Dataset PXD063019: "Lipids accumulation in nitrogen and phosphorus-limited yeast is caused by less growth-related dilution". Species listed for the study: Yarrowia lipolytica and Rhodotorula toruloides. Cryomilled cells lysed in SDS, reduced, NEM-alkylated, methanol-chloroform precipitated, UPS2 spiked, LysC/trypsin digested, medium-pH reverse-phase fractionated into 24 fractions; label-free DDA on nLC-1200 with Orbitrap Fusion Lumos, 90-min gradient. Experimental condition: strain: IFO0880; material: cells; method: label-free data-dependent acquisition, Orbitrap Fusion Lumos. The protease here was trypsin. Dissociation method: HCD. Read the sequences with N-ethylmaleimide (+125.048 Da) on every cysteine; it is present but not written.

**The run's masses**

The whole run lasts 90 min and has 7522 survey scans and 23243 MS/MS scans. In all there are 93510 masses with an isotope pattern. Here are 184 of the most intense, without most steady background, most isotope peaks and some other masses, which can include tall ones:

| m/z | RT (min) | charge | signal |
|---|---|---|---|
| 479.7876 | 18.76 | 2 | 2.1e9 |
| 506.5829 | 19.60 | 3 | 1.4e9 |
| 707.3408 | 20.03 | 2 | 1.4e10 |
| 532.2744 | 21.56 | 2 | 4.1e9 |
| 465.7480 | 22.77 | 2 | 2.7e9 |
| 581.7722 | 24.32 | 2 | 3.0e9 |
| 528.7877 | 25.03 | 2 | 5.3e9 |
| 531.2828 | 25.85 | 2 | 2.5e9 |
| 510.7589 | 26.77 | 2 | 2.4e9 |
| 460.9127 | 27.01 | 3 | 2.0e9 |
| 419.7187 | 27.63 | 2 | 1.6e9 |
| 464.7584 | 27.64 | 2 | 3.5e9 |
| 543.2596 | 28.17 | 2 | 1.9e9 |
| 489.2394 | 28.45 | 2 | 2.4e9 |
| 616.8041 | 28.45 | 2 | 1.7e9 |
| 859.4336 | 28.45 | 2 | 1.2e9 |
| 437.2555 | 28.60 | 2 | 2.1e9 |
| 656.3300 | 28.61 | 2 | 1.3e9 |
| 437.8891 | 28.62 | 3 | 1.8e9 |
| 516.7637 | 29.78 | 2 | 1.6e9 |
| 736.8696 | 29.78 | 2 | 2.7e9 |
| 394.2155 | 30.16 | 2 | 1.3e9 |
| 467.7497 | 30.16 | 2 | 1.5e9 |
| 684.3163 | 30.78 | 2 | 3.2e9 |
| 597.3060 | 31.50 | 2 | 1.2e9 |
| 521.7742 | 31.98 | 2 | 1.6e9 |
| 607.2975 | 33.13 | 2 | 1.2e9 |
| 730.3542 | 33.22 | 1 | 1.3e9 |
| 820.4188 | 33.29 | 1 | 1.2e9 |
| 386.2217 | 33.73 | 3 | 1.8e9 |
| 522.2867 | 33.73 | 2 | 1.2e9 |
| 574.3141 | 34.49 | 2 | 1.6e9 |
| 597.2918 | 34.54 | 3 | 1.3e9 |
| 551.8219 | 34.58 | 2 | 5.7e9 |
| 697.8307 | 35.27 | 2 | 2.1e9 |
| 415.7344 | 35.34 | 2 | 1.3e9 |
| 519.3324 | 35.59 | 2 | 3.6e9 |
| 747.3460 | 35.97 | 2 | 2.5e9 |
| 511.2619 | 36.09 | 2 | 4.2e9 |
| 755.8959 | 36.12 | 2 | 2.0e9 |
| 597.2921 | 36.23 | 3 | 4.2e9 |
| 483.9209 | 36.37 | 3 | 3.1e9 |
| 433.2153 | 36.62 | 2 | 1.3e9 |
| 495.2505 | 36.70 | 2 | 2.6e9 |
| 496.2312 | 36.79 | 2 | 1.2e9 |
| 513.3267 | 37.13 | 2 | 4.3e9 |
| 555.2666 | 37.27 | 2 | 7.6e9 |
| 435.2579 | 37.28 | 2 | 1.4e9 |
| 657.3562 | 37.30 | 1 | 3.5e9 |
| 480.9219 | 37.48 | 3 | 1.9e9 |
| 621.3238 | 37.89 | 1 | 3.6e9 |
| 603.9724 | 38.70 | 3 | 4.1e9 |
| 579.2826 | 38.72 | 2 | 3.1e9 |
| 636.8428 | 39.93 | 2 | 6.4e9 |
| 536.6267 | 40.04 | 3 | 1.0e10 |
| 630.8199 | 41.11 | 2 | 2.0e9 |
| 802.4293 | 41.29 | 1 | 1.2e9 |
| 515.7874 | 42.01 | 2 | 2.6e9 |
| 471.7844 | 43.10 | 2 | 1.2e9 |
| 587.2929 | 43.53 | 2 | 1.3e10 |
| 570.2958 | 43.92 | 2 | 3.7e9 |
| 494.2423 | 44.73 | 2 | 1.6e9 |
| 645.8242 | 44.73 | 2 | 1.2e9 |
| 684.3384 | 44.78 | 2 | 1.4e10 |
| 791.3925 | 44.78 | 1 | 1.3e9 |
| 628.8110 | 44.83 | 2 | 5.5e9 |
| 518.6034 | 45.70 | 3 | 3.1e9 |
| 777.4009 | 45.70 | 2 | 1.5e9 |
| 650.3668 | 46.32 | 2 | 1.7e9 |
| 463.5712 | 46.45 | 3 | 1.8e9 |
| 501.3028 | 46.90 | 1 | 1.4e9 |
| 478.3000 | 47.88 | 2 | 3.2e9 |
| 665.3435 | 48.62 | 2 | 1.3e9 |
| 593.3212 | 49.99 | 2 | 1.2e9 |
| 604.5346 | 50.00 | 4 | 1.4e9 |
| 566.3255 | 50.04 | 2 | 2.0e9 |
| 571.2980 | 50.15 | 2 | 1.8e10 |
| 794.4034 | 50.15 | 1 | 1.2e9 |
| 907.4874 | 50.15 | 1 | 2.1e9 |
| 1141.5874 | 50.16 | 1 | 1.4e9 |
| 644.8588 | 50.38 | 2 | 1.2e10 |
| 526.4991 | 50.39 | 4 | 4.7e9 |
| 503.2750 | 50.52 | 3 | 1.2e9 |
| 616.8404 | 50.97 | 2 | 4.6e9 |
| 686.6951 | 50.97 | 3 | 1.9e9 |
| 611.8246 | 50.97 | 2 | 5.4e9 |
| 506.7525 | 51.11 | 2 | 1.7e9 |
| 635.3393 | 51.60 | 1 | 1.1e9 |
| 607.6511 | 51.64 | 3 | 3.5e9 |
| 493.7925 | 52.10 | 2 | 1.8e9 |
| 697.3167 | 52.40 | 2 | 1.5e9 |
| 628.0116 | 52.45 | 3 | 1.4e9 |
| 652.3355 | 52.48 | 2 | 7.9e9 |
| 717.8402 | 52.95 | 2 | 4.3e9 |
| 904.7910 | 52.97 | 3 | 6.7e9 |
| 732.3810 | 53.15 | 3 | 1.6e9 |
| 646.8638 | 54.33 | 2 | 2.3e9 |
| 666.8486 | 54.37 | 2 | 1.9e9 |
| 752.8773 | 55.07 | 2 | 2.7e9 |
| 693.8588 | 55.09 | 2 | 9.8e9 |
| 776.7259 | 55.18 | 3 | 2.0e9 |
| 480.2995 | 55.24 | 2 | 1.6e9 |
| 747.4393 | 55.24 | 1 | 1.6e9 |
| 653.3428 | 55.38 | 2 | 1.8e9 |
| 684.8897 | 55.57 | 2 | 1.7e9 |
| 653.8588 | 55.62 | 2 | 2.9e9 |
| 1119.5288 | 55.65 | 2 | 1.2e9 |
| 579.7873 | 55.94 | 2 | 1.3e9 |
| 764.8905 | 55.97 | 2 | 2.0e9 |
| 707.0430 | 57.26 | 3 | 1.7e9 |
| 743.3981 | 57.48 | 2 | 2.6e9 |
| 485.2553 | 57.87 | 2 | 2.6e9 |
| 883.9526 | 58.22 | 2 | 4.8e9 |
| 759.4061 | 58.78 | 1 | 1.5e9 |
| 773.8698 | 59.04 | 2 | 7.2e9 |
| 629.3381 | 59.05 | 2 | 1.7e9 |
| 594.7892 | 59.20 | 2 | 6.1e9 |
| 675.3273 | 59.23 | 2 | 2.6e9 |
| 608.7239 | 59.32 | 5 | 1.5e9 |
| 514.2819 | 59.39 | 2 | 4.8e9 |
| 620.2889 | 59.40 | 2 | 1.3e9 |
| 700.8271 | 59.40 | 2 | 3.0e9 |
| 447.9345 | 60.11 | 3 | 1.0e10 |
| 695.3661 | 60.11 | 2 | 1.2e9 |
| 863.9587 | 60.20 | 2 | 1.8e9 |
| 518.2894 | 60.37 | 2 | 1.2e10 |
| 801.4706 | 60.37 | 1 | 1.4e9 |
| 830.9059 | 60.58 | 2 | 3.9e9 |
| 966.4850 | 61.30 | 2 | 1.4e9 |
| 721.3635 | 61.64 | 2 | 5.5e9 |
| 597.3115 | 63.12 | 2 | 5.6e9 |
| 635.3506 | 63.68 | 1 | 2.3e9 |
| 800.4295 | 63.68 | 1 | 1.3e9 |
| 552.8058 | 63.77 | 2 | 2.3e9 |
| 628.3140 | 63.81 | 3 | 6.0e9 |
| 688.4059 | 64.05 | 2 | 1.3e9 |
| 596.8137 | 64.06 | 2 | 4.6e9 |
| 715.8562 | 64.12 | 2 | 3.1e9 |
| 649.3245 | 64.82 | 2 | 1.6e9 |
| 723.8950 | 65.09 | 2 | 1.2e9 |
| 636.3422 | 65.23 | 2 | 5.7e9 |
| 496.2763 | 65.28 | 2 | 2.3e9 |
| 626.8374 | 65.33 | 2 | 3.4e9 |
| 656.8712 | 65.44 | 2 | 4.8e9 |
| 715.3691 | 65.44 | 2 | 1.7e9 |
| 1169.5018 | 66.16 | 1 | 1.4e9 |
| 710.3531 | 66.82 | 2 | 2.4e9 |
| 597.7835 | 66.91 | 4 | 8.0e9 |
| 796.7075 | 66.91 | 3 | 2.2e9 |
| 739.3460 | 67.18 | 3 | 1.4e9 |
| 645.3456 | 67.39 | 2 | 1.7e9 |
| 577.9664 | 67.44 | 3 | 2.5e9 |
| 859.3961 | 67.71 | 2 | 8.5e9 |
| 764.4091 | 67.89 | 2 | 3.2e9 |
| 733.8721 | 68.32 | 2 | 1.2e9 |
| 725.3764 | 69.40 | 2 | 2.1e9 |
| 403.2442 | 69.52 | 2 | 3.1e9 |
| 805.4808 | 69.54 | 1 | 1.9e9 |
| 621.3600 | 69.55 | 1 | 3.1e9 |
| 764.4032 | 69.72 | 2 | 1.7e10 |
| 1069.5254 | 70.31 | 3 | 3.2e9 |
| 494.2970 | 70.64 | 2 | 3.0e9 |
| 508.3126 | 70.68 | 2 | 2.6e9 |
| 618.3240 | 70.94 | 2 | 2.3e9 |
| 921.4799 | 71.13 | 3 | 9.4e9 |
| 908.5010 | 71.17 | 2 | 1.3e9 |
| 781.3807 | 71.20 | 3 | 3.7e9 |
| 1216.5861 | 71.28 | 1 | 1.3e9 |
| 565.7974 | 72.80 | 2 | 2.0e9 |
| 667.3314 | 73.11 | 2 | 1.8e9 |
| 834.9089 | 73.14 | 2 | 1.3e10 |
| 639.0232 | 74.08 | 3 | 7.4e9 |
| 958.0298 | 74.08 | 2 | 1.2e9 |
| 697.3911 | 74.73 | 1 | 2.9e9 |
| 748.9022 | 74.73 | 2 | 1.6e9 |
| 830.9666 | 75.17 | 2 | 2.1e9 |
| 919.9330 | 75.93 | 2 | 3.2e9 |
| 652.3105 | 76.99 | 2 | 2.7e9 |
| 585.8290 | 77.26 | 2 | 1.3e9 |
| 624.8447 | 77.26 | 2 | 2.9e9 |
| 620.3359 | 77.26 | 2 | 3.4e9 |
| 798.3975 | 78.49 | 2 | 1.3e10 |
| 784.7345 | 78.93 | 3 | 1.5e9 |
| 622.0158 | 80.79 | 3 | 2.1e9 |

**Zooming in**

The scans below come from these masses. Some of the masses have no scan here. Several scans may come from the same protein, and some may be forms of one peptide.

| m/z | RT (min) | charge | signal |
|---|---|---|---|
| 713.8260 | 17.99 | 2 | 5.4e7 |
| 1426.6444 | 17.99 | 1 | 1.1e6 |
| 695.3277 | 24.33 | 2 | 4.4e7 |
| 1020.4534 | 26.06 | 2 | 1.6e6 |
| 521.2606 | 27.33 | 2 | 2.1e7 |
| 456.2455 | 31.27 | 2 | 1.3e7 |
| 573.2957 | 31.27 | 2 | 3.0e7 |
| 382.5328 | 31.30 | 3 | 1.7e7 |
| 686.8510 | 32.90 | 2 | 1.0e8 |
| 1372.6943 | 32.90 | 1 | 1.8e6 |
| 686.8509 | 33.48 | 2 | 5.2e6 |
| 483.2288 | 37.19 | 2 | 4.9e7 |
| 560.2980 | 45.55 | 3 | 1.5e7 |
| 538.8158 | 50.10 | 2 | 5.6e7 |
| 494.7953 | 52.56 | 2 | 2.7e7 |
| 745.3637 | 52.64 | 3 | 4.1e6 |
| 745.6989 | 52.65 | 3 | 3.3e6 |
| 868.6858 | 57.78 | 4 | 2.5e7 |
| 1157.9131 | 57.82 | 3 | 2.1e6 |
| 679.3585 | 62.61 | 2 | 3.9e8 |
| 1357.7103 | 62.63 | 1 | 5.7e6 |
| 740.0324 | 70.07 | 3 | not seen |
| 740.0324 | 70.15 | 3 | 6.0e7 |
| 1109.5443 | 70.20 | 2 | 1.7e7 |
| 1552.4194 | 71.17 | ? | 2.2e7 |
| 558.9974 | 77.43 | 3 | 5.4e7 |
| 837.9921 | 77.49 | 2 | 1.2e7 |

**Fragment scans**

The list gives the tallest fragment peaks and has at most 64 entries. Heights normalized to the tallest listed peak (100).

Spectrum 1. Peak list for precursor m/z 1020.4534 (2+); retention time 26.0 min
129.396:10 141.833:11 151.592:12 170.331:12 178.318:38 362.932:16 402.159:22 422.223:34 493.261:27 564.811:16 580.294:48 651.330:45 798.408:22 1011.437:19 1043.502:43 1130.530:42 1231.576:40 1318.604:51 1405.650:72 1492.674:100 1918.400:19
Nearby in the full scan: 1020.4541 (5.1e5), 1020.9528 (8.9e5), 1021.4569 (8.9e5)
Likeliest peptide: SSSSAQSSSTSSSAFASASSTK
Reliability: 0.99
Ions assigned: 422.223 y4, 493.261 y5, 580.294 y6, 651.330 y7, 798.408 y8, 1043.502 y11, 1130.530 y12, 1231.576 y13, 1318.604 y14, 1405.650 y15, 1492.674 y16, 402.159 b5-H2O, 1011.437 p-H2O 2+

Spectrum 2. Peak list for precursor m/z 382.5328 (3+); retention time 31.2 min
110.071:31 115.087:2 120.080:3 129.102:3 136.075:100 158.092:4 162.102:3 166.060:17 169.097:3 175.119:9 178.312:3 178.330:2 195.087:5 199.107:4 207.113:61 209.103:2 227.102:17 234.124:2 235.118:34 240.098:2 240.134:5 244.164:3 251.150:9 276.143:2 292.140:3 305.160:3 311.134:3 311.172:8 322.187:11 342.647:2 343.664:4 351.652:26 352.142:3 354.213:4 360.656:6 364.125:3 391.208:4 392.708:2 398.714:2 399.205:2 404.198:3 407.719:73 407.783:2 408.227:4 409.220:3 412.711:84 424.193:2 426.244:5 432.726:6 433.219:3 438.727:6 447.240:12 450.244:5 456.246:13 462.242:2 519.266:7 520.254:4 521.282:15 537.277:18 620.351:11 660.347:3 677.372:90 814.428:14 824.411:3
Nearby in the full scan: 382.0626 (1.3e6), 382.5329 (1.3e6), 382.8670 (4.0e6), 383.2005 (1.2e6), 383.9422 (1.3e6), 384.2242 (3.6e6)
Likeliest peptide: AYPHGVAQFR
Reliability: 0.99
Ions assigned: 175.119 y1, 322.187 y2, 450.244 y3, 521.282 y4, 620.351 y5, 677.372 y6, 814.428 y7, 407.719 y7 2+, 456.246 y8 2+, 824.411 b8, 158.092 y1-NH3, 305.160 y2-NH3, 433.219 y3-NH3, 660.347 y6-NH3, 399.205 y7-NH3 2+, 207.113 a2, 195.087 internal HG, 235.118 internal PH, 292.140 internal PHG, 391.208 internal PHGV, 462.242 internal PHGVA, 110.071 imm H, 120.080 imm F, 136.075 imm Y

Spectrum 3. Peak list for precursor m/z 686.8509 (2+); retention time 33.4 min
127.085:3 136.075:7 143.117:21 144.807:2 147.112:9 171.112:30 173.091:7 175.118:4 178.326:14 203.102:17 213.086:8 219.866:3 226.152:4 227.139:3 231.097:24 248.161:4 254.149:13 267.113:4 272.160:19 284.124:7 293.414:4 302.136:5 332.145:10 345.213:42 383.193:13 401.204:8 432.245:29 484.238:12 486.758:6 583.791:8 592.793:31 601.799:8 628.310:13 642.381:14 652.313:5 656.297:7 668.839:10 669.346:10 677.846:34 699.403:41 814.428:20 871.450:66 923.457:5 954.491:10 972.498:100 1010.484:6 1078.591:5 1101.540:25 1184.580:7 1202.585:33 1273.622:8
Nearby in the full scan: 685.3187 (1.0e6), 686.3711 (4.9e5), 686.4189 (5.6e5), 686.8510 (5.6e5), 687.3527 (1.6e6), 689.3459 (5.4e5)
Likeliest peptide: VATETGDGPLSPTK
Reliability: 0.99
Ions assigned: 147.112 y1, 248.161 y2, 345.213 y3, 432.245 y4, 642.381 y6, 699.403 y7, 814.428 y8, 871.450 y9, 972.498 y10, 486.758 y10 2+, 1101.540 y11, 1202.585 y12, 601.799 y12 2+, 1273.622 y13, 171.112 b2, 272.160 b3, 401.204 b4, 954.491 y10-H2O, 1184.580 y12-H2O, 592.793 y12-H2O 2+, 628.310 y13-H2O 2+, 254.149 b3-H2O, 383.193 b4-H2O, 484.238 b5-H2O, 1010.484 b11-H2O, 143.117 a2, 677.846 p-H2O 2+, 173.091 internal AT, 203.102 internal TE-CO, 213.086 internal TE-H2O, 231.097 internal TE, 284.124 internal ATE-H2O, 302.136 internal ATE, 332.145 internal TET

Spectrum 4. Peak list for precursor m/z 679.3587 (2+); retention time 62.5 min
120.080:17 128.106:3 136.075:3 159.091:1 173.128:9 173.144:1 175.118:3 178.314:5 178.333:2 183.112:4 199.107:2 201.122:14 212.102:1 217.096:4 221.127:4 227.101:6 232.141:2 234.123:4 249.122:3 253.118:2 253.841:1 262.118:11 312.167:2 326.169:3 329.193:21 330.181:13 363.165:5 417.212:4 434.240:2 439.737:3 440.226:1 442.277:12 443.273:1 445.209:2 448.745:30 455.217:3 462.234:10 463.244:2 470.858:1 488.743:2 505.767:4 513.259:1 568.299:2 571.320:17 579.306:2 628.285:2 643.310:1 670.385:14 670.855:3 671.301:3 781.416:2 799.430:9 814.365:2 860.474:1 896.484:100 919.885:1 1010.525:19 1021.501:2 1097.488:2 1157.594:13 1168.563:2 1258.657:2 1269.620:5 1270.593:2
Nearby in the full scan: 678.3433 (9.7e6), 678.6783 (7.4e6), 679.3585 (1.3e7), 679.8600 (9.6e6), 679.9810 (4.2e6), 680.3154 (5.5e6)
Likeliest peptide: VTFNPEVELPGR
Reliability: 0.99
Ions assigned: 175.118 y1, 232.141 y2, 329.193 y3, 442.277 y4, 571.320 y5, 670.385 y6, 799.430 y7, 896.484 y8, 448.745 y8 2+, 1010.525 y9, 505.767 y9 2+, 1157.594 y10, 579.306 y10 2+, 201.122 b2, 462.234 b4, 312.167 y3-NH3, 781.416 y7-H2O, 439.737 y8-H2O 2+, 183.112 b2-H2O, 330.181 b3-H2O, 445.209 b4-NH3, 671.301 b6-NH3, 173.128 a2, 434.240 a4, 199.107 internal PE-CO, 212.102 internal NP, 221.127 internal TF-CO, 227.101 internal PE, 234.123 internal FN-CO, 249.122 internal TF, 262.118 internal FN, 326.169 internal PEV, 363.165 internal TFN, 455.217 internal PEVE, 568.299 internal PEVEL, 120.080 imm F

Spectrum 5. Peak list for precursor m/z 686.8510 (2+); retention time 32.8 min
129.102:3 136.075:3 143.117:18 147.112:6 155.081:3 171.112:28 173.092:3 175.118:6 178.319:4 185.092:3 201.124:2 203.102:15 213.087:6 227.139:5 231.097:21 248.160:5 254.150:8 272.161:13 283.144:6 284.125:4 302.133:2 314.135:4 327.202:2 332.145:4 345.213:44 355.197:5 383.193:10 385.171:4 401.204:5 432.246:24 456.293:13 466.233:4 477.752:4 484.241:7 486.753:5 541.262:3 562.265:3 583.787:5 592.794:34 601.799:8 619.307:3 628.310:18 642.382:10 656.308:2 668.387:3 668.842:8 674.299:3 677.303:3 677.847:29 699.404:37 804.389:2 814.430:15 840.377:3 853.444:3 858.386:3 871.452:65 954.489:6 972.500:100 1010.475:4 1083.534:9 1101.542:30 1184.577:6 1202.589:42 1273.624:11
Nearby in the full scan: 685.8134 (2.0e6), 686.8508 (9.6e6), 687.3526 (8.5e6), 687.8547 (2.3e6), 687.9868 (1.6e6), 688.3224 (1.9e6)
The same precursor as scan 3. Shared peaks include that scan's y8, y9, y10, y10 2+, y11, y12, y12 2+ and y13.
Likeliest peptide: VATETGDGPLSPTK
Reliability: 0.99
Ions assigned: 147.112 y1, 248.160 y2, 345.213 y3, 432.246 y4, 642.382 y6, 699.404 y7, 814.430 y8, 871.452 y9, 972.500 y10, 486.753 y10 2+, 1101.542 y11, 1202.589 y12, 601.799 y12 2+, 1273.624 y13, 171.112 b2, 272.161 b3, 401.204 b4, 674.299 b7, 129.102 y1-H2O, 327.202 y3-H2O, 853.444 y9-H2O, 954.489 y10-H2O, 477.752 y10-H2O 2+, 1083.534 y11-H2O, 1184.577 y12-H2O, 592.794 y12-H2O 2+, 628.310 y13-H2O 2+, 254.150 b3-H2O, 383.193 b4-H2O, 484.241 b5-H2O, 541.262 b6-H2O, 1010.475 b11-H2O, 143.117 a2, 677.847 p-H2O 2+, 155.081 internal GP, 173.092 internal AT, 185.092 internal SP, 201.124 internal LS, 203.102 internal TE-CO, 213.087 internal TE-H2O, 231.097 internal TE, 284.125 internal ATE-H2O, 302.133 internal ATE, 314.135 internal TET-H2O, 332.145 internal TET, 355.197 internal GPLS

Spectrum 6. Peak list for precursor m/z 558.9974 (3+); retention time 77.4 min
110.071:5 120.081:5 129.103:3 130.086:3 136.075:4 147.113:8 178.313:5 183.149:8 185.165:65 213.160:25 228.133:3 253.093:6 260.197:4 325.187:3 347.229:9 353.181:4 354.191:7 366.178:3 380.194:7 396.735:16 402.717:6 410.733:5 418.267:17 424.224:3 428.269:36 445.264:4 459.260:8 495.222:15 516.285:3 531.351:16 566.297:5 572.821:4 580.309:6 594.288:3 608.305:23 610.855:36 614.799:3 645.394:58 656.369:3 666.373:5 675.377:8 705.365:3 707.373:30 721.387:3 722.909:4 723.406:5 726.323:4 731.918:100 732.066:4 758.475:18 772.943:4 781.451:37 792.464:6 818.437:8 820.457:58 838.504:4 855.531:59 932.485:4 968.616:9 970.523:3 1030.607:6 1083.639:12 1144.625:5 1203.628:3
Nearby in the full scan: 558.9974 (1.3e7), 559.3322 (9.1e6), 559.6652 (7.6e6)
Likeliest peptide: LVLEHDLPLNLASIK
Reliability: 0.99
Ions assigned: 147.113 y1, 260.197 y2, 347.229 y3, 418.267 y4, 531.351 y5, 645.394 y6, 758.475 y7, 855.531 y8, 428.269 y8 2+, 968.616 y9, 1083.639 y10, 610.855 y11 2+, 675.377 y12 2+, 731.918 y13 2+, 781.451 y14 2+, 213.160 b2, 707.373 b6, 354.191 b6 2+, 820.457 b7, 410.733 b7 2+, 459.260 b8 2+, 572.821 b10 2+, 129.103 y1-H2O, 130.086 y1-NH3, 838.504 y8-NH3, 666.373 y12-H2O 2+, 722.909 y13-H2O 2+, 723.406 y13-NH3 2+, 772.943 y14-NH3 2+, 656.369 b12-NH3 2+, 185.165 a2, 792.464 a7, 228.133 internal LN, 253.093 internal HD, 325.187 internal PLN, 366.178 internal HDL, 380.194 internal LEH, 495.222 internal LEHD, 110.071 imm H

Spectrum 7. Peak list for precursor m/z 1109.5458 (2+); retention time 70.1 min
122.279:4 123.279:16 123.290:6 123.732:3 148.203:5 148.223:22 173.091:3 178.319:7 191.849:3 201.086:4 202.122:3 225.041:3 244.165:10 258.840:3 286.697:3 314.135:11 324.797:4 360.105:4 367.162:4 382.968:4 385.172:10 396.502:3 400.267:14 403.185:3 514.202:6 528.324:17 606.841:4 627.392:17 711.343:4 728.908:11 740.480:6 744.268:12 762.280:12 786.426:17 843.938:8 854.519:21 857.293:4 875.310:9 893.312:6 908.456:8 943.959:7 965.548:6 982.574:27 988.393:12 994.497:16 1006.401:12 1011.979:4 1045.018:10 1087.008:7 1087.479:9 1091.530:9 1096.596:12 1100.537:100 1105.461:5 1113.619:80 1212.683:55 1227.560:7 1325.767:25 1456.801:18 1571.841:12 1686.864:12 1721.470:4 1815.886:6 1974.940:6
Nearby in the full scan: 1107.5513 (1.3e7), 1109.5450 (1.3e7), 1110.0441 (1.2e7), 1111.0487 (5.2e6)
Likeliest peptide: ETTAEDDMLVMQNLVQRPK
Reliability: 0.99
Ions assigned: 244.165 y2, 400.267 y3, 528.324 y4, 627.392 y5, 740.480 y6, 854.519 y7, 982.574 y8, 1113.619 y9, 1212.683 y10, 606.841 y10 2+, 1325.767 y11, 1456.801 y12, 728.908 y12 2+, 1571.841 y13, 786.426 y13 2+, 1686.864 y14, 843.938 y14 2+, 1815.886 y15, 908.456 y15 2+, 943.959 y16 2+, 994.497 y17 2+, 1045.018 y18 2+, 403.185 b4, 762.280 b7, 893.312 b8, 1006.401 b9, 1105.461 b10, 1974.940 b17, 965.548 y8-NH3, 1096.596 y9-NH3, 314.135 b3-H2O, 385.172 b4-H2O, 744.268 b7-H2O, 875.310 b8-H2O, 988.393 b9-H2O, 1087.479 b10-H2O, 1100.537 p-H2O 2+, 173.091 internal TA, 201.086 internal AE, 360.105 internal EDD

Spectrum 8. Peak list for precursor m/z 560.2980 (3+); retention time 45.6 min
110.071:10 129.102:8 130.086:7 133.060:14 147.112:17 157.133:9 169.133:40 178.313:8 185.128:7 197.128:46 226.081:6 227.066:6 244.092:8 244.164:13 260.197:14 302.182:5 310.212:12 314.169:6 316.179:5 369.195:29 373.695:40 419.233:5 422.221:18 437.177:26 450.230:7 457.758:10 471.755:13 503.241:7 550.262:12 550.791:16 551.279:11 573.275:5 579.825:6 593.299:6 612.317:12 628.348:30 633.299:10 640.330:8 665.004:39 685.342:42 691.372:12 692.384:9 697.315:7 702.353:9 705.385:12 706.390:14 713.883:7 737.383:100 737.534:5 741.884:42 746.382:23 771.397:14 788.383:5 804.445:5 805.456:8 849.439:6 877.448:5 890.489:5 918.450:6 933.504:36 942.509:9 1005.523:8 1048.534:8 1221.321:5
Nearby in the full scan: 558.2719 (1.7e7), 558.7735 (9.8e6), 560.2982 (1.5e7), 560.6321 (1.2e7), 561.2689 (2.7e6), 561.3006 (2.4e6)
Likeliest peptide: PVIPSHDPVPGSYSVK
Reliability: 0.99
Ions assigned: 147.112 y1, 640.330 y6, 737.383 y7, 369.195 y7 2+, 933.504 y9, 1048.534 y10, 593.299 y11 2+, 685.342 y13 2+, 741.884 y14 2+, 197.128 b2, 310.212 b3, 316.179 b6 2+, 746.382 b7, 373.695 b7 2+, 422.221 b8 2+, 942.509 b9, 471.755 b9 2+, 129.102 y1-H2O, 130.086 y1-NH3, 169.133 a2, 437.177 internal PSHD, 633.299 internal PSHDPV, 110.071 imm H

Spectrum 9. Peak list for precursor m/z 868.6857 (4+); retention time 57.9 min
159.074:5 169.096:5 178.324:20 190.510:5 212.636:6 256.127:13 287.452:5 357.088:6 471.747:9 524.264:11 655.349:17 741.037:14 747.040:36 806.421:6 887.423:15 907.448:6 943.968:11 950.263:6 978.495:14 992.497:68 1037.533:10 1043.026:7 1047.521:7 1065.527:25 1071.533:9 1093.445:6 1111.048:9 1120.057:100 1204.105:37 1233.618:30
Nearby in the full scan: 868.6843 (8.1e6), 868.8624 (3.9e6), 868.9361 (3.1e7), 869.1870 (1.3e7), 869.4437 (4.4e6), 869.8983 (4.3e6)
Likeliest peptide: LRGFGSTSTASPAPGTPLGLSTSGHGSFTSPGTPAGR
Reliability: 0.90
Ions assigned: 655.349 y7, 887.423 y19 2+, 943.968 y20 2+, 992.497 y21 2+, 1043.026 y22 2+, 1071.533 y23 2+, 1120.057 y24 2+, 747.040 y24 3+, 1204.105 y26 2+, 806.421 b8, 907.448 b9, 978.495 b10, 1065.527 b11, 1233.618 b13, 1111.048 y24-H2O 2+, 1047.521 b11-H2O, 524.264 b11-H2O 2+, 1037.533 a11, 159.074 internal AS, 169.096 internal PA, 256.127 internal ASP

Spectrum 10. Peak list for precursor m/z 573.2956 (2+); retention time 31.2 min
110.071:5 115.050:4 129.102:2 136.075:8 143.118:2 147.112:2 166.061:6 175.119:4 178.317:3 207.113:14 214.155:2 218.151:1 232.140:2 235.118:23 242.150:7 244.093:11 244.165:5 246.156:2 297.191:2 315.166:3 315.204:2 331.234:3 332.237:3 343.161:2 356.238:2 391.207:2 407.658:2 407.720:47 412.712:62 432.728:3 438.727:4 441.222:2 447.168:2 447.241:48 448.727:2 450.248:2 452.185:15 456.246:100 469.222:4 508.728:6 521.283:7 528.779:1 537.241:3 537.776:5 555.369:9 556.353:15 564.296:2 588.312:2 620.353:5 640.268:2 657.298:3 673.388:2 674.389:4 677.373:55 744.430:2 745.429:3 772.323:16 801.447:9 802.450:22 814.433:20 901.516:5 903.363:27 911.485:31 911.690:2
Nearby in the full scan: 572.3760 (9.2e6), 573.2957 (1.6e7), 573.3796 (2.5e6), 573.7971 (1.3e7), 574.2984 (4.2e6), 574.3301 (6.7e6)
The same neutral mass as scan 2, in a different charge state and at about the same time. The peaks in common include scan 2's y1, y3, y4, y5, y6, y7, y7 2+ and y8 2+.
Likeliest peptide: AYPHGVAQFR
Reliability: 0.99
Ions assigned: 175.119 y1, 450.248 y3, 521.283 y4, 620.353 y5, 677.373 y6, 814.433 y7, 407.720 y7 2+, 911.485 y8, 456.246 y8 2+, 537.776 y9 2+, 469.222 b4, 412.712 b8 2+, 207.113 a2, 441.222 a4, 564.296 p-H2O 2+, 235.118 internal PH, 391.207 internal PHGV, 110.071 imm H, 136.075 imm Y

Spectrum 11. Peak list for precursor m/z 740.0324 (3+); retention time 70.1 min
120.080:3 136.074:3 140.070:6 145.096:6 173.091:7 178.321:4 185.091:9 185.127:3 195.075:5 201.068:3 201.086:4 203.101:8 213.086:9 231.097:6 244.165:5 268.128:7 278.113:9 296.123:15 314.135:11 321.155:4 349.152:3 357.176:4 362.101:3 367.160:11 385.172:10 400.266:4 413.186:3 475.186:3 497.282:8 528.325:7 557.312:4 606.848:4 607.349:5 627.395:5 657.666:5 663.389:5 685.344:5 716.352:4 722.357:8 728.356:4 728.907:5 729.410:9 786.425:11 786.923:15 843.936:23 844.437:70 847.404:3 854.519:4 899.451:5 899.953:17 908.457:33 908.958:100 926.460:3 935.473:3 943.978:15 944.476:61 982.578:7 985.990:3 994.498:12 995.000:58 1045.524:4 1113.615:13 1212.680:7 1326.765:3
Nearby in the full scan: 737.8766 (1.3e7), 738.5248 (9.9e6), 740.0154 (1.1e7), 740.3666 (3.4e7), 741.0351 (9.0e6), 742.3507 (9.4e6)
Same neutral mass as scan 7, at another charge and at about the same time. Recurring here: that scan's y10, y10 2+, y12 2+, y13 2+, y14 2+, y15 2+, y16 2+ and y17 2+.
Likeliest peptide: ETTAEDDMLVMQNLVQRPK
Reliability: 0.99
Ions assigned: 244.165 y2, 400.266 y3, 528.325 y4, 627.395 y5, 854.519 y7, 982.578 y8, 1113.615 y9, 557.312 y9 2+, 1212.680 y10, 606.848 y10 2+, 663.389 y11 2+, 728.907 y12 2+, 786.425 y13 2+, 843.936 y14 2+, 908.457 y15 2+, 943.978 y16 2+, 994.498 y17 2+, 231.097 b2, 899.451 y15-H2O 2+, 899.953 y15-NH3 2+, 985.990 y17-NH3 2+, 213.086 b2-H2O, 314.135 b3-H2O, 385.172 b4-H2O, 203.101 a2, 362.101 internal DDM, 475.186 internal DDML, 607.349 y10 2+ M+1, 786.923 y13 2+ M+1

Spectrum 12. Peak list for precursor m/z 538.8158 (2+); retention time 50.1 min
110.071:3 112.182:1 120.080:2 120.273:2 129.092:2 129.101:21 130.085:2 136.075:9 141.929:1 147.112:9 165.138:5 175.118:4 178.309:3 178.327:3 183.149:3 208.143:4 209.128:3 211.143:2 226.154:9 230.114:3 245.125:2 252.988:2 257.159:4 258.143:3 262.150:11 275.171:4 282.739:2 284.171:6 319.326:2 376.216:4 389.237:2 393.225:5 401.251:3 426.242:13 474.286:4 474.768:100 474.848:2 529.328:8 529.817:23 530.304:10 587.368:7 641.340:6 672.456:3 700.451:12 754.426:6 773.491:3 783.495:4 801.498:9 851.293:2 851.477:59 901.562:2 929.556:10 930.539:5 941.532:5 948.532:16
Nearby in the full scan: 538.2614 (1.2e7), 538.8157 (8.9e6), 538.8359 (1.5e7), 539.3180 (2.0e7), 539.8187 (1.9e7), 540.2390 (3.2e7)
Likeliest peptide: KPPIFTAFR
Reliability: 0.95
Ions assigned: 175.118 y1, 393.225 y3, 641.340 y5, 754.426 y6, 851.477 y7, 426.242 y7 2+, 948.532 y8, 474.768 y8 2+, 226.154 b2, 208.143 b2-H2O, 209.128 b2-NH3, 529.817 p-H2O 2+, 530.304 p-NH3 2+, 183.149 internal PI-CO, 211.143 internal PI, 120.080 imm F

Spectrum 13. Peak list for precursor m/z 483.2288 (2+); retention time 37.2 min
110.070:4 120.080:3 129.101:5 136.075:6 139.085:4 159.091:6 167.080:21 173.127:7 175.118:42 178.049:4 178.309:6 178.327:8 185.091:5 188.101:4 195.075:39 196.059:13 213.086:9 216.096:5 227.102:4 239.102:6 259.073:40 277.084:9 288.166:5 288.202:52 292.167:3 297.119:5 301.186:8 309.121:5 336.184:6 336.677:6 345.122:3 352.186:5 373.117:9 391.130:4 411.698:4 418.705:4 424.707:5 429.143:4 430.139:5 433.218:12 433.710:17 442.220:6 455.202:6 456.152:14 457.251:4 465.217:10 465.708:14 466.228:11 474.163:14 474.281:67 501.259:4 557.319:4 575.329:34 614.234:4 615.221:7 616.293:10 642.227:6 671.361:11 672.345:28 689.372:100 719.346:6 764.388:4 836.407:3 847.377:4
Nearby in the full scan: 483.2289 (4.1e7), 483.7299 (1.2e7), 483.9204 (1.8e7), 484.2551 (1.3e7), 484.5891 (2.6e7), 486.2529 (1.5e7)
Likeliest peptide: EM[Oxidation]NTWLR
Reliability: 0.99
Ions assigned: 175.118 y1, 288.202 y2, 474.281 y3, 575.329 y4, 288.166 y4 2+, 689.372 y5, 836.407 y6, 418.705 y6 2+, 277.084 b2, 391.130 b3, 457.251 y3-NH3, 557.319 y4-H2O, 671.361 y5-H2O, 672.345 y5-NH3, 336.184 y5-H2O 2+, 336.677 y5-NH3 2+, 213.086 b2-CH4SO, 259.073 b2-H2O, 373.117 b3-H2O, 474.163 b4-H2O, 188.101 internal NT-CO, 216.096 internal NT, 159.091 imm W

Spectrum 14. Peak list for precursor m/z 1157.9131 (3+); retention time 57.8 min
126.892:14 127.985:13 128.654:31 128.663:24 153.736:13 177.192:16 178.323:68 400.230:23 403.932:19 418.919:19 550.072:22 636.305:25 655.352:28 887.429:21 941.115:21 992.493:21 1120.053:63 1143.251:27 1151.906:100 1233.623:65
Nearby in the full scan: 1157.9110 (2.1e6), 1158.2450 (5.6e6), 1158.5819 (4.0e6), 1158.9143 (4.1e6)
The same neutral mass as scan 9, in a different charge state and at about the same time. Shared peaks include scan 9's b13, y7, y19 2+, y21 2+ and y24 2+.
Likeliest peptide: LRGFGSTSTASPAPGTPLGLSTSGHGSFTSPGTPAGR
Reliability: 0.60
Ions assigned: 400.230 y4, 655.352 y7, 636.305 y13 2+, 887.429 y19 2+, 992.493 y21 2+, 1120.053 y24 2+, 1233.623 b13, 1151.906 p-H2O 3+

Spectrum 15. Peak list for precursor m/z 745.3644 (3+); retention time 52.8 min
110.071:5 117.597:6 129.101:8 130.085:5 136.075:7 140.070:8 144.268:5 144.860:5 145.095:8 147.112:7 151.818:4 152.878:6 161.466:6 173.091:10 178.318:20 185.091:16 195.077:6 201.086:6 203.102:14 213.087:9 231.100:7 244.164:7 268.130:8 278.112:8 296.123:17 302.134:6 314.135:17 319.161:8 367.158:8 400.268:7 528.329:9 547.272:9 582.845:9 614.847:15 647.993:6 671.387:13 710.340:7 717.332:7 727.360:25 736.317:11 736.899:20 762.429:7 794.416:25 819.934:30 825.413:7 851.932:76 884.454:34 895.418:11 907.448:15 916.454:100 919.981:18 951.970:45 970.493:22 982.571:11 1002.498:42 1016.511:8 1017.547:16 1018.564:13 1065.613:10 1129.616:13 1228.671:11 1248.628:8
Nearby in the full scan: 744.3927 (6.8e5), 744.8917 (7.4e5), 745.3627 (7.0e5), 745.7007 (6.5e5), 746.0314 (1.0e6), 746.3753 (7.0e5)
Relative to scan 7, this peptide measures about 15.99 Da heavier. Recurring here: that scan's y2, y3, y4 and y8. Moved by the same mass, divided by the ion's charge: that scan's y9 to 1129.616, y10 to 1228.671, y10 2+ to 614.847, y12 2+ to 736.899, y13 2+ to 794.416.
Likeliest peptide: ETTAEDDMLVM[Oxidation]QNLVQRPK
Reliability: 0.99
Ions assigned: 147.112 y1, 244.164 y2, 400.268 y3, 528.329 y4, 982.571 y8, 1129.616 y9, 1228.671 y10, 614.847 y10 2+, 671.387 y11 2+, 736.899 y12 2+, 794.416 y13 2+, 851.932 y14 2+, 916.454 y15 2+, 951.970 y16 2+, 1002.498 y17 2+, 231.100 b2, 129.101 y1-H2O, 130.085 y1-NH3, 1065.613 y9-CH4SO, 582.845 y10-CH4SO 2+, 819.934 y14-CH4SO 2+, 884.454 y15-CH4SO 2+, 907.448 y15-H2O 2+, 970.493 y17-CH4SO 2+, 213.087 b2-H2O, 314.135 b3-H2O, 203.102 a2, 145.095 internal TA-CO, 173.091 internal TA, 201.086 internal AE, 302.134 internal TAE

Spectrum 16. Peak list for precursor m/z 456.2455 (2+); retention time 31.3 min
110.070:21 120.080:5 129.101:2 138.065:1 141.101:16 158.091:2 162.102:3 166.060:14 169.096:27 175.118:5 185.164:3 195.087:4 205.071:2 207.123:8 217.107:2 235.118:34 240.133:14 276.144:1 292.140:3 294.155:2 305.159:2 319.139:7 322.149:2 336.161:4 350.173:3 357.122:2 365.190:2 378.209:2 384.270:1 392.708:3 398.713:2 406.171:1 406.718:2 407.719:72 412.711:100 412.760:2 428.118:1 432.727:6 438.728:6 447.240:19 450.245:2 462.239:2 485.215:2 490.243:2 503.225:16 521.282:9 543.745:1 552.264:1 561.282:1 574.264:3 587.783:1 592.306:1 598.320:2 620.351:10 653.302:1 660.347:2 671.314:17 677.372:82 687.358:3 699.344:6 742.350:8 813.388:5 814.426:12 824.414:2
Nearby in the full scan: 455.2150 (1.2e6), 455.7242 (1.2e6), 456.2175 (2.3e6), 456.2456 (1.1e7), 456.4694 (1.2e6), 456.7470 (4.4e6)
Against scan 2, this peptide measures about 234.10 Da lighter. The two peak together, so the shorter may have broken off the longer in the ion source. Shared peaks include that scan's y1, y3, y4, y5, y6, y7 and y7 2+.
Likeliest peptide: PHGVAQFR
Reliability: 0.99
Ions assigned: 175.118 y1, 450.245 y3, 521.282 y4, 620.351 y5, 677.372 y6, 814.426 y7, 407.719 y7 2+, 235.118 b2, 292.140 b3, 158.091 y1-NH3, 305.159 y2-NH3, 660.347 y6-NH3, 217.107 b2-H2O, 207.123 a2, 447.240 p-H2O 2+, 195.087 internal HG, 294.155 internal HGV, 365.190 internal HGVA, 110.070 imm H, 120.080 imm F

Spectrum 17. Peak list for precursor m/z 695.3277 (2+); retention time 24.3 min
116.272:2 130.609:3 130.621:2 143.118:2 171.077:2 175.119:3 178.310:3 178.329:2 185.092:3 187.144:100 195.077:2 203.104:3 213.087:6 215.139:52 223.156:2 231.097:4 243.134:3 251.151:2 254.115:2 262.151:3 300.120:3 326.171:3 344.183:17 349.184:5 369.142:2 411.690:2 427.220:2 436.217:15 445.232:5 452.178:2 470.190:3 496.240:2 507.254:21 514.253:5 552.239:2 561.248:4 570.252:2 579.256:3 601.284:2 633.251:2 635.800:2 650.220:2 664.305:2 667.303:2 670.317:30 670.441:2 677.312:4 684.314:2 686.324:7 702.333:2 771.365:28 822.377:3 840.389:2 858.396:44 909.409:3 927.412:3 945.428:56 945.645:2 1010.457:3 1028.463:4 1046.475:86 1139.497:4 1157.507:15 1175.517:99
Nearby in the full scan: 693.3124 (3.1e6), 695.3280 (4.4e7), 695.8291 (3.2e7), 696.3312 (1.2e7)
Likeliest peptide: TLETSSTYASSSR
Reliability: 0.99
Ions assigned: 175.119 y1, 262.151 y2, 349.184 y3, 436.217 y4, 507.254 y5, 670.317 y6, 771.365 y7, 858.396 y8, 945.428 y9, 1046.475 y10, 1175.517 y11, 215.139 b2, 344.183 b3, 445.232 b4, 840.389 y8-H2O, 927.412 y9-H2O, 1028.463 y10-H2O, 1157.507 y11-H2O, 579.256 y11-H2O 2+, 635.800 y12-H2O 2+, 326.171 b3-H2O, 427.220 b4-H2O, 514.253 b5-H2O, 601.284 b6-H2O, 702.333 b7-H2O, 187.144 a2, 686.324 p-H2O 2+, 203.104 internal ET-CO, 213.087 internal ET-H2O, 231.097 internal ET, 243.134 internal LE

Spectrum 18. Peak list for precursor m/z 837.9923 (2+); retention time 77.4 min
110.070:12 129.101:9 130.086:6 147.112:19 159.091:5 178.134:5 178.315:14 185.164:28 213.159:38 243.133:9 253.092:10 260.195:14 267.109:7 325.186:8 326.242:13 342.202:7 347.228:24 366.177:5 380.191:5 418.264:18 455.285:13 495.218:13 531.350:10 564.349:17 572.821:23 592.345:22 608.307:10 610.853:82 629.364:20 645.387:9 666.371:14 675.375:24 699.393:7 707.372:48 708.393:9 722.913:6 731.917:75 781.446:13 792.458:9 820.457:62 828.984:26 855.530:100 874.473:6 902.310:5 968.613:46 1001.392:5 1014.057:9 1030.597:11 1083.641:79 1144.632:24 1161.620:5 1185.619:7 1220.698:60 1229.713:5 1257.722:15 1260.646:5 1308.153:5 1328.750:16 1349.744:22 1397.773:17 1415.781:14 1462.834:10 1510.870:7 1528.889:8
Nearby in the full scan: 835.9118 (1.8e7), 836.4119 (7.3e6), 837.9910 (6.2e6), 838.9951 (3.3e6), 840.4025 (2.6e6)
Same neutral mass as scan 6, at another charge and at about the same time. Shared peaks include that scan's y6, y8, y9, y10, y11 2+, y12 2+, y13 2+ and y14 2+.
Likeliest peptide: LVLEHDLPLNLASIK
Reliability: 0.99
Ions assigned: 147.112 y1, 260.195 y2, 347.228 y3, 418.264 y4, 531.350 y5, 645.387 y6, 855.530 y8, 968.613 y9, 1083.641 y10, 1220.698 y11, 610.853 y11 2+, 1349.744 y12, 675.375 y12 2+, 1462.834 y13, 731.917 y13 2+, 781.446 y14 2+, 213.159 b2, 326.242 b3, 455.285 b4, 592.345 b5, 707.372 b6, 820.457 b7, 1030.597 b9, 1144.632 b10, 572.821 b10 2+, 1257.722 b11, 629.364 b11 2+, 1328.750 b12, 1415.781 b13, 708.393 b13 2+, 1528.889 b14, 129.101 y1-H2O, 130.086 y1-NH3, 666.371 y12-H2O 2+, 722.913 y13-H2O 2+, 1397.773 b13-H2O, 699.393 b13-H2O 2+, 1510.870 b14-H2O, 185.164 a2, 564.349 a5, 792.458 a7, 828.984 p-H2O 2+, 243.133 internal LE, 253.092 internal HD, 267.109 internal EH, 325.186 internal PLN, 342.202 internal VLE, 366.177 internal HDL, 380.191 internal LEH, 495.218 internal LEHD, 110.070 imm H

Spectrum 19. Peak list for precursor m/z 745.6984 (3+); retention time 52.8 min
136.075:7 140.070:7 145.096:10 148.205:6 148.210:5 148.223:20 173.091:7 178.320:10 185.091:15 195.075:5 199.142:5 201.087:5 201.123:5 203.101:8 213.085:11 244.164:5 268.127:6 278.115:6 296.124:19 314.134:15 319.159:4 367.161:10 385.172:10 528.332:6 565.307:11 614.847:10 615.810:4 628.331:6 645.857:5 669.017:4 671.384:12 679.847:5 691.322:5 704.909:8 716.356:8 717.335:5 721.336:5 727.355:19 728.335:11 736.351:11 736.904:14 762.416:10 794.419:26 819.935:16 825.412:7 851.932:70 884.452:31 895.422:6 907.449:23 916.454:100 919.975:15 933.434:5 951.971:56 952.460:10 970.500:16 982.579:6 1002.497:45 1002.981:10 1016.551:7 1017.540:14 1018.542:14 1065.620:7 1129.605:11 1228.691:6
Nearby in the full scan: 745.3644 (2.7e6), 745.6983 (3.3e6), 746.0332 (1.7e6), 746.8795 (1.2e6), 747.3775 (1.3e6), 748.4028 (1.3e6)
Likeliest peptide: ETTAEDDMLVM[Oxidation]QNLVQRPK at M+1
Reliability: 0.99
Ions assigned: 244.164 y2, 528.332 y4, 982.579 y8, 1129.605 y9, 565.307 y9 2+, 1228.691 y10, 614.847 y10 2+, 671.384 y11 2+, 736.904 y12 2+, 794.419 y13 2+, 851.932 y14 2+, 916.454 y15 2+, 951.971 y16 2+, 1002.497 y17 2+, 1065.620 y9-CH4SO, 704.909 y12-CH4SO 2+, 762.416 y13-CH4SO 2+, 819.935 y14-CH4SO 2+, 884.452 y15-CH4SO 2+, 907.449 y15-H2O 2+, 919.975 y16-CH4SO 2+, 970.500 y17-CH4SO 2+, 213.085 b2-H2O, 314.134 b3-H2O, 385.172 b4-H2O, 203.101 a2, 145.096 internal TA-CO, 173.091 internal TA, 201.087 internal AE

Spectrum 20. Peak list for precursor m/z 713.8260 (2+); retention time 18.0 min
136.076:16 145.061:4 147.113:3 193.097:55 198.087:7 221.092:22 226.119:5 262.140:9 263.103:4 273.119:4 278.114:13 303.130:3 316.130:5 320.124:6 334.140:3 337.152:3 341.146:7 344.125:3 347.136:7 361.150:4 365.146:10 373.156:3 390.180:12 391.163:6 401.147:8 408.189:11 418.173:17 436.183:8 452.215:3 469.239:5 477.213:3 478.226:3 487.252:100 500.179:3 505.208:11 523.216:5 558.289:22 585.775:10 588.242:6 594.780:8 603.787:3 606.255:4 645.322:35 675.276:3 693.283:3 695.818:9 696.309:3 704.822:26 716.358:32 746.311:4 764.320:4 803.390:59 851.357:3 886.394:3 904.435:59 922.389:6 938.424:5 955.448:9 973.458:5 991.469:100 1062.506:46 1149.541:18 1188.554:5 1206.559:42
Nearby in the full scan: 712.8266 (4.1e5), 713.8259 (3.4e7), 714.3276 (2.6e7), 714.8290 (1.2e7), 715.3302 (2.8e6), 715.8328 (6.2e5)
Likeliest peptide: GYGSASTSASAPQDK
Reliability: 0.99
Ions assigned: 147.113 y1, 262.140 y2, 487.252 y4, 558.289 y5, 645.322 y6, 716.358 y7, 803.390 y8, 904.435 y9, 991.469 y10, 1062.506 y11, 1149.541 y12, 1206.559 y13, 603.787 y13 2+, 221.092 b2, 278.114 b3, 365.146 b4, 436.183 b5, 523.216 b6, 469.239 y4-H2O, 973.458 y10-H2O, 1188.554 y13-H2O, 594.780 y13-H2O 2+, 347.136 b4-H2O, 418.173 b5-H2O, 505.208 b6-H2O, 606.255 b7-H2O, 693.283 b8-H2O, 764.320 b9-H2O, 851.357 b10-H2O, 922.389 b11-H2O, 193.097 a2, 337.152 a4, 408.189 a5, 704.822 p-H2O 2+, 145.061 internal GS, 226.119 internal PQ, 303.130 internal GSAS, 341.146 internal PQD, 136.076 imm Y

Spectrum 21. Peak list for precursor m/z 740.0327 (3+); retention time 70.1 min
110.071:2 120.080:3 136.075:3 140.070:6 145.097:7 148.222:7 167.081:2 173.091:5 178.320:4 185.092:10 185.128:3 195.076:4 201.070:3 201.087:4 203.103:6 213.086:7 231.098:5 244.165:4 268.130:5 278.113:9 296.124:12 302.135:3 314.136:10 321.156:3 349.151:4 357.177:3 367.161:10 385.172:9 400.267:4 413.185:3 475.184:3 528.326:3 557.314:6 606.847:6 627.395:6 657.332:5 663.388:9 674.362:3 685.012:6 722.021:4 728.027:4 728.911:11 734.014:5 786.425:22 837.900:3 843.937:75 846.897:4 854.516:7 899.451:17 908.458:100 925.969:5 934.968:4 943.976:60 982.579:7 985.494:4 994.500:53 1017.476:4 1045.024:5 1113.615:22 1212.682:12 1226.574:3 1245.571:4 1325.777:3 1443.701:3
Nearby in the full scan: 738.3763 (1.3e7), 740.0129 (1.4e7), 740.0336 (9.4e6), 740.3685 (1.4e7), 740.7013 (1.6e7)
Same neutral mass as scan 7, at another charge and at about the same time. Shared peaks include that scan's y11, y12 2+, y13 2+, y14 2+, y15 2+, y16 2+, y17 2+ and y18 2+.
Likeliest peptide: ETTAEDDMLVMQNLVQRPK
Reliability: 0.99
Ions assigned: 244.165 y2, 400.267 y3, 528.326 y4, 627.395 y5, 854.516 y7, 982.579 y8, 1113.615 y9, 557.314 y9 2+, 1212.682 y10, 606.847 y10 2+, 1325.777 y11, 663.388 y11 2+, 728.911 y12 2+, 786.425 y13 2+, 843.937 y14 2+, 908.458 y15 2+, 943.976 y16 2+, 994.500 y17 2+, 1045.024 y18 2+, 231.098 b2, 899.451 y15-H2O 2+, 934.968 y16-H2O 2+, 985.494 y17-H2O 2+, 213.086 b2-H2O, 314.136 b3-H2O, 385.172 b4-H2O, 203.103 a2, 145.097 internal TA-CO, 173.091 internal TA, 201.087 internal AE, 302.135 internal TAE, 475.184 internal DDML

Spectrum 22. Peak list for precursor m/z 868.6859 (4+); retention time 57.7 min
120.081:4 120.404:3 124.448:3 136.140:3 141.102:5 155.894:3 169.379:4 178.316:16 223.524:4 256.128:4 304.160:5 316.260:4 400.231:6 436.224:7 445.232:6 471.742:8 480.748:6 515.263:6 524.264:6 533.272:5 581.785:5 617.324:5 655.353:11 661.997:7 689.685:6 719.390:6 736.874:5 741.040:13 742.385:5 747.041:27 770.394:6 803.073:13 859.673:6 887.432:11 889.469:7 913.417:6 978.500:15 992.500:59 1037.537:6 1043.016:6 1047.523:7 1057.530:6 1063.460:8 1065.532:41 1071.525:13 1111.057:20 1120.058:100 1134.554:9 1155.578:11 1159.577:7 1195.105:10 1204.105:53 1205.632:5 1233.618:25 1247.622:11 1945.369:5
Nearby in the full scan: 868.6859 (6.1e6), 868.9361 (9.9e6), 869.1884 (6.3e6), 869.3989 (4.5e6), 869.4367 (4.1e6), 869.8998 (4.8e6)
Same precursor as scan 9 and at about the same time. The peaks in common include scan 9's y7, y19 2+, y21 2+, y22 2+, y23 2+, y24 2+, y24 3+ and y26 2+.
Likeliest peptide: LRGFGSTSTASPAPGTPLGLSTSGHGSFTSPGTPAGR
Reliability: 0.90
Ions assigned: 400.231 y4, 655.353 y7, 742.385 y8, 1134.554 y12, 887.432 y19 2+, 992.500 y21 2+, 661.997 y21 3+, 1043.016 y22 2+, 1071.525 y23 2+, 1120.058 y24 2+, 747.041 y24 3+, 1155.578 y25 2+, 1204.105 y26 2+, 803.073 y26 3+, 1247.622 y27 2+, 719.390 b7, 978.500 b10, 1065.532 b11, 533.272 b11 2+, 1233.618 b13, 1111.057 y24-H2O 2+, 1195.105 y26-H2O 2+, 445.232 b9-H2O 2+, 480.748 b10-H2O 2+, 1047.523 b11-H2O, 524.264 b11-H2O 2+, 1037.537 a11, 1205.632 a13, 256.128 internal ASP, 120.081 imm F

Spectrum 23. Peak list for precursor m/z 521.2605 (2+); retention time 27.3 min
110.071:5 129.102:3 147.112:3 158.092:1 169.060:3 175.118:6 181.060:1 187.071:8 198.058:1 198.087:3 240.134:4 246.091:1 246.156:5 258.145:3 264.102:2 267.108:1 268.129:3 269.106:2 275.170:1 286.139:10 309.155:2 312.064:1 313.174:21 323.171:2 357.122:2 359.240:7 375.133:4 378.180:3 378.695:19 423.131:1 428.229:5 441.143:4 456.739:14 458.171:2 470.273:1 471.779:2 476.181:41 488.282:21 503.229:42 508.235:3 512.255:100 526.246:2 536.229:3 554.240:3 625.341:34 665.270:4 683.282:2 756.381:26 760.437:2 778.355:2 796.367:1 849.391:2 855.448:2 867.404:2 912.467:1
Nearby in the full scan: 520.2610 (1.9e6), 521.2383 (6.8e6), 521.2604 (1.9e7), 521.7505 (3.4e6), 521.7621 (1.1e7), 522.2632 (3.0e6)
Likeliest peptide: EGVMHEIAR
Reliability: 0.99
Ions assigned: 175.118 y1, 246.156 y2, 359.240 y3, 488.282 y4, 625.341 y5, 313.174 y5 2+, 756.381 y6, 378.695 y6 2+, 855.448 y7, 428.229 y7 2+, 912.467 y8, 456.739 y8 2+, 187.071 b2, 286.139 b3, 554.240 b5, 683.282 b6, 796.367 b7, 867.404 b8, 158.092 y1-NH3, 470.273 y4-H2O, 169.060 b2-H2O, 268.129 b3-H2O, 536.229 b5-H2O, 665.270 b6-H2O, 778.355 b7-H2O, 849.391 b8-H2O, 258.145 a3, 526.246 a5, 512.255 p-H2O 2+, 267.108 internal HE, 269.106 internal MH, 110.071 imm H

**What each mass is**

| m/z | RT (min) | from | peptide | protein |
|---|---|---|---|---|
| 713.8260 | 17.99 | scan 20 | GYGSASTSASAPQDK | Uncharacterized protein (A0A2T0AC04) |
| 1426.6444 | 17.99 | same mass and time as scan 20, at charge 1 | GYGSASTSASAPQDK | Uncharacterized protein (A0A2T0AC04) |
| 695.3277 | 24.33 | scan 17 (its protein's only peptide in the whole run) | TLETSSTYASSSR | BY PROTMAP: gi|472587304|gb|EMS24803.1| G-patch and DUF1604 domain containing protein [Rhodosporidium toruloides NP11] gi|647401231|emb|CDR47326.1| RHTO0S14e02190g1_1 [Rhodosporidium toruloides] (A0A0K3CED7) (rests on one peptide) |
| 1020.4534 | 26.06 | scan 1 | SSSSAQSSSTSSSAFASASSTK | Uncharacterized protein (A0A2T0AC04) |
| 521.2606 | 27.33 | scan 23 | EGVMHEIAR | HECT-type E3 ubiquitin transferase (A0A0K3C8X7) |
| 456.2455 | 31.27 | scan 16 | PHGVAQFR | Small ribosomal subunit protein mS23 (A0A0K3CA25) |
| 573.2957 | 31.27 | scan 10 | AYPHGVAQFR | Small ribosomal subunit protein mS23 (A0A0K3CA25) |
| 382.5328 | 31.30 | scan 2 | AYPHGVAQFR | Small ribosomal subunit protein mS23 (A0A0K3CA25) |
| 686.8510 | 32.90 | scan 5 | VATETGDGPLSPTK | HECT-type E3 ubiquitin transferase (A0A0K3C8X7) |
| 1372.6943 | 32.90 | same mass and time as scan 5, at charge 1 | VATETGDGPLSPTK | HECT-type E3 ubiquitin transferase (A0A0K3C8X7) |
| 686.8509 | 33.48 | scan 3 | VATETGDGPLSPTK | HECT-type E3 ubiquitin transferase (A0A0K3C8X7) |
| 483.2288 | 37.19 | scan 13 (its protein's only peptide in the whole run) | EM[Oxidation]NTWLR | RHTO0S06e00452g1_1 (A0A061B2Q7) (rests on one peptide) |
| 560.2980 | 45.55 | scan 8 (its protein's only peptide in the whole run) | PVIPSHDPVPGSYSVK | Cryptic loci regulator 2 N-terminal domain-containing protein (A0A0K3CAM8) (rests on one peptide) |
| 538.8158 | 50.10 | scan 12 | KPPIFTAFR | BY PROTMAP: gi|342320334|gb|EGU12275.1| putative Nucleoporin [Rhodotorula glutinis ATCC 204091] (A0A0K3CVZ5) |
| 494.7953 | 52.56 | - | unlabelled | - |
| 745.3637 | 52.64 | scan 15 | ETTAEDDMLVM[Oxidation]QNLVQRPK | HECT-type E3 ubiquitin transferase (A0A0K3C8X7) |
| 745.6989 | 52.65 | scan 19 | ETTAEDDMLVM[Oxidation]QNLVQRPK at M+1 | HECT-type E3 ubiquitin transferase (A0A0K3C8X7) |
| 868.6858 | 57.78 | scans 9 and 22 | LRGFGSTSTASPAPGTPLGLSTSGHGSFTSPGTPAGR | BY PROTMAP: gi|342320334|gb|EGU12275.1| putative Nucleoporin [Rhodotorula glutinis ATCC 204091] (A0A0K3CVZ5) |
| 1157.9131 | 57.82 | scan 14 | LRGFGSTSTASPAPGTPLGLSTSGHGSFTSPGTPAGR (uncertain) | BY PROTMAP: gi|342320334|gb|EGU12275.1| putative Nucleoporin [Rhodotorula glutinis ATCC 204091] (A0A0K3CVZ5), if the peptide is right |
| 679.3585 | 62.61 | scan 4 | VTFNPEVELPGR | BY PROTMAP: gi|342320334|gb|EGU12275.1| putative Nucleoporin [Rhodotorula glutinis ATCC 204091] (A0A0K3CVZ5) |
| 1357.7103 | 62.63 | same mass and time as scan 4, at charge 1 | VTFNPEVELPGR | BY PROTMAP: gi|342320334|gb|EGU12275.1| putative Nucleoporin [Rhodotorula glutinis ATCC 204091] (A0A0K3CVZ5) |
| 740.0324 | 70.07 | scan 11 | ETTAEDDMLVMQNLVQRPK | HECT-type E3 ubiquitin transferase (A0A0K3C8X7) |
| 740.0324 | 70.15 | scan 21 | ETTAEDDMLVMQNLVQRPK | HECT-type E3 ubiquitin transferase (A0A0K3C8X7) |
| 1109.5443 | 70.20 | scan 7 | ETTAEDDMLVMQNLVQRPK | HECT-type E3 ubiquitin transferase (A0A0K3C8X7) |
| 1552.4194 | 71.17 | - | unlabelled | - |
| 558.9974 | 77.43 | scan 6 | LVLEHDLPLNLASIK | HECT-type E3 ubiquitin transferase (A0A0K3C8X7) |
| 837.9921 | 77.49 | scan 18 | LVLEHDLPLNLASIK | HECT-type E3 ubiquitin transferase (A0A0K3C8X7) |

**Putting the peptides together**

- Scans 1 and 20: 2 peptides of Uncharacterized protein (AAT19DRAFT_13599, A0A2T0AC04). These scans cover residues 290-311 and 480-494 of its 506 residues.
- Scans 2, 10 and 16: 2 peptides of Small ribosomal subunit protein mS23 (FGENESH: predicted gene_2.537, A0A0K3CA25). These scans cover residues 199-208 of its 338 residues.
- Scans 3, 5, 6, 7, 11, 15, 18, 19, 21 and 23: 4 peptides of HECT-type E3 ubiquitin transferase (FGENESH: predicted gene_1.791, A0A0K3C8X7). These scans cover residues 697-715, 966-974, 1125-1138 and 1799-1813 of its 2059 residues.
- Scans 4, 9, 12 and 22: 3 peptides of BY PROTMAP: gi|342320334|gb|EGU12275.1| putative Nucleoporin [Rhodotorula glutinis ATCC 204091] (FGENESH: predicted gene_18.18, A0A0K3CVZ5). These scans cover residues 1752-1760, 1774-1810 and 1870-1881 of its 2090 residues. Scan 14 may belong here too.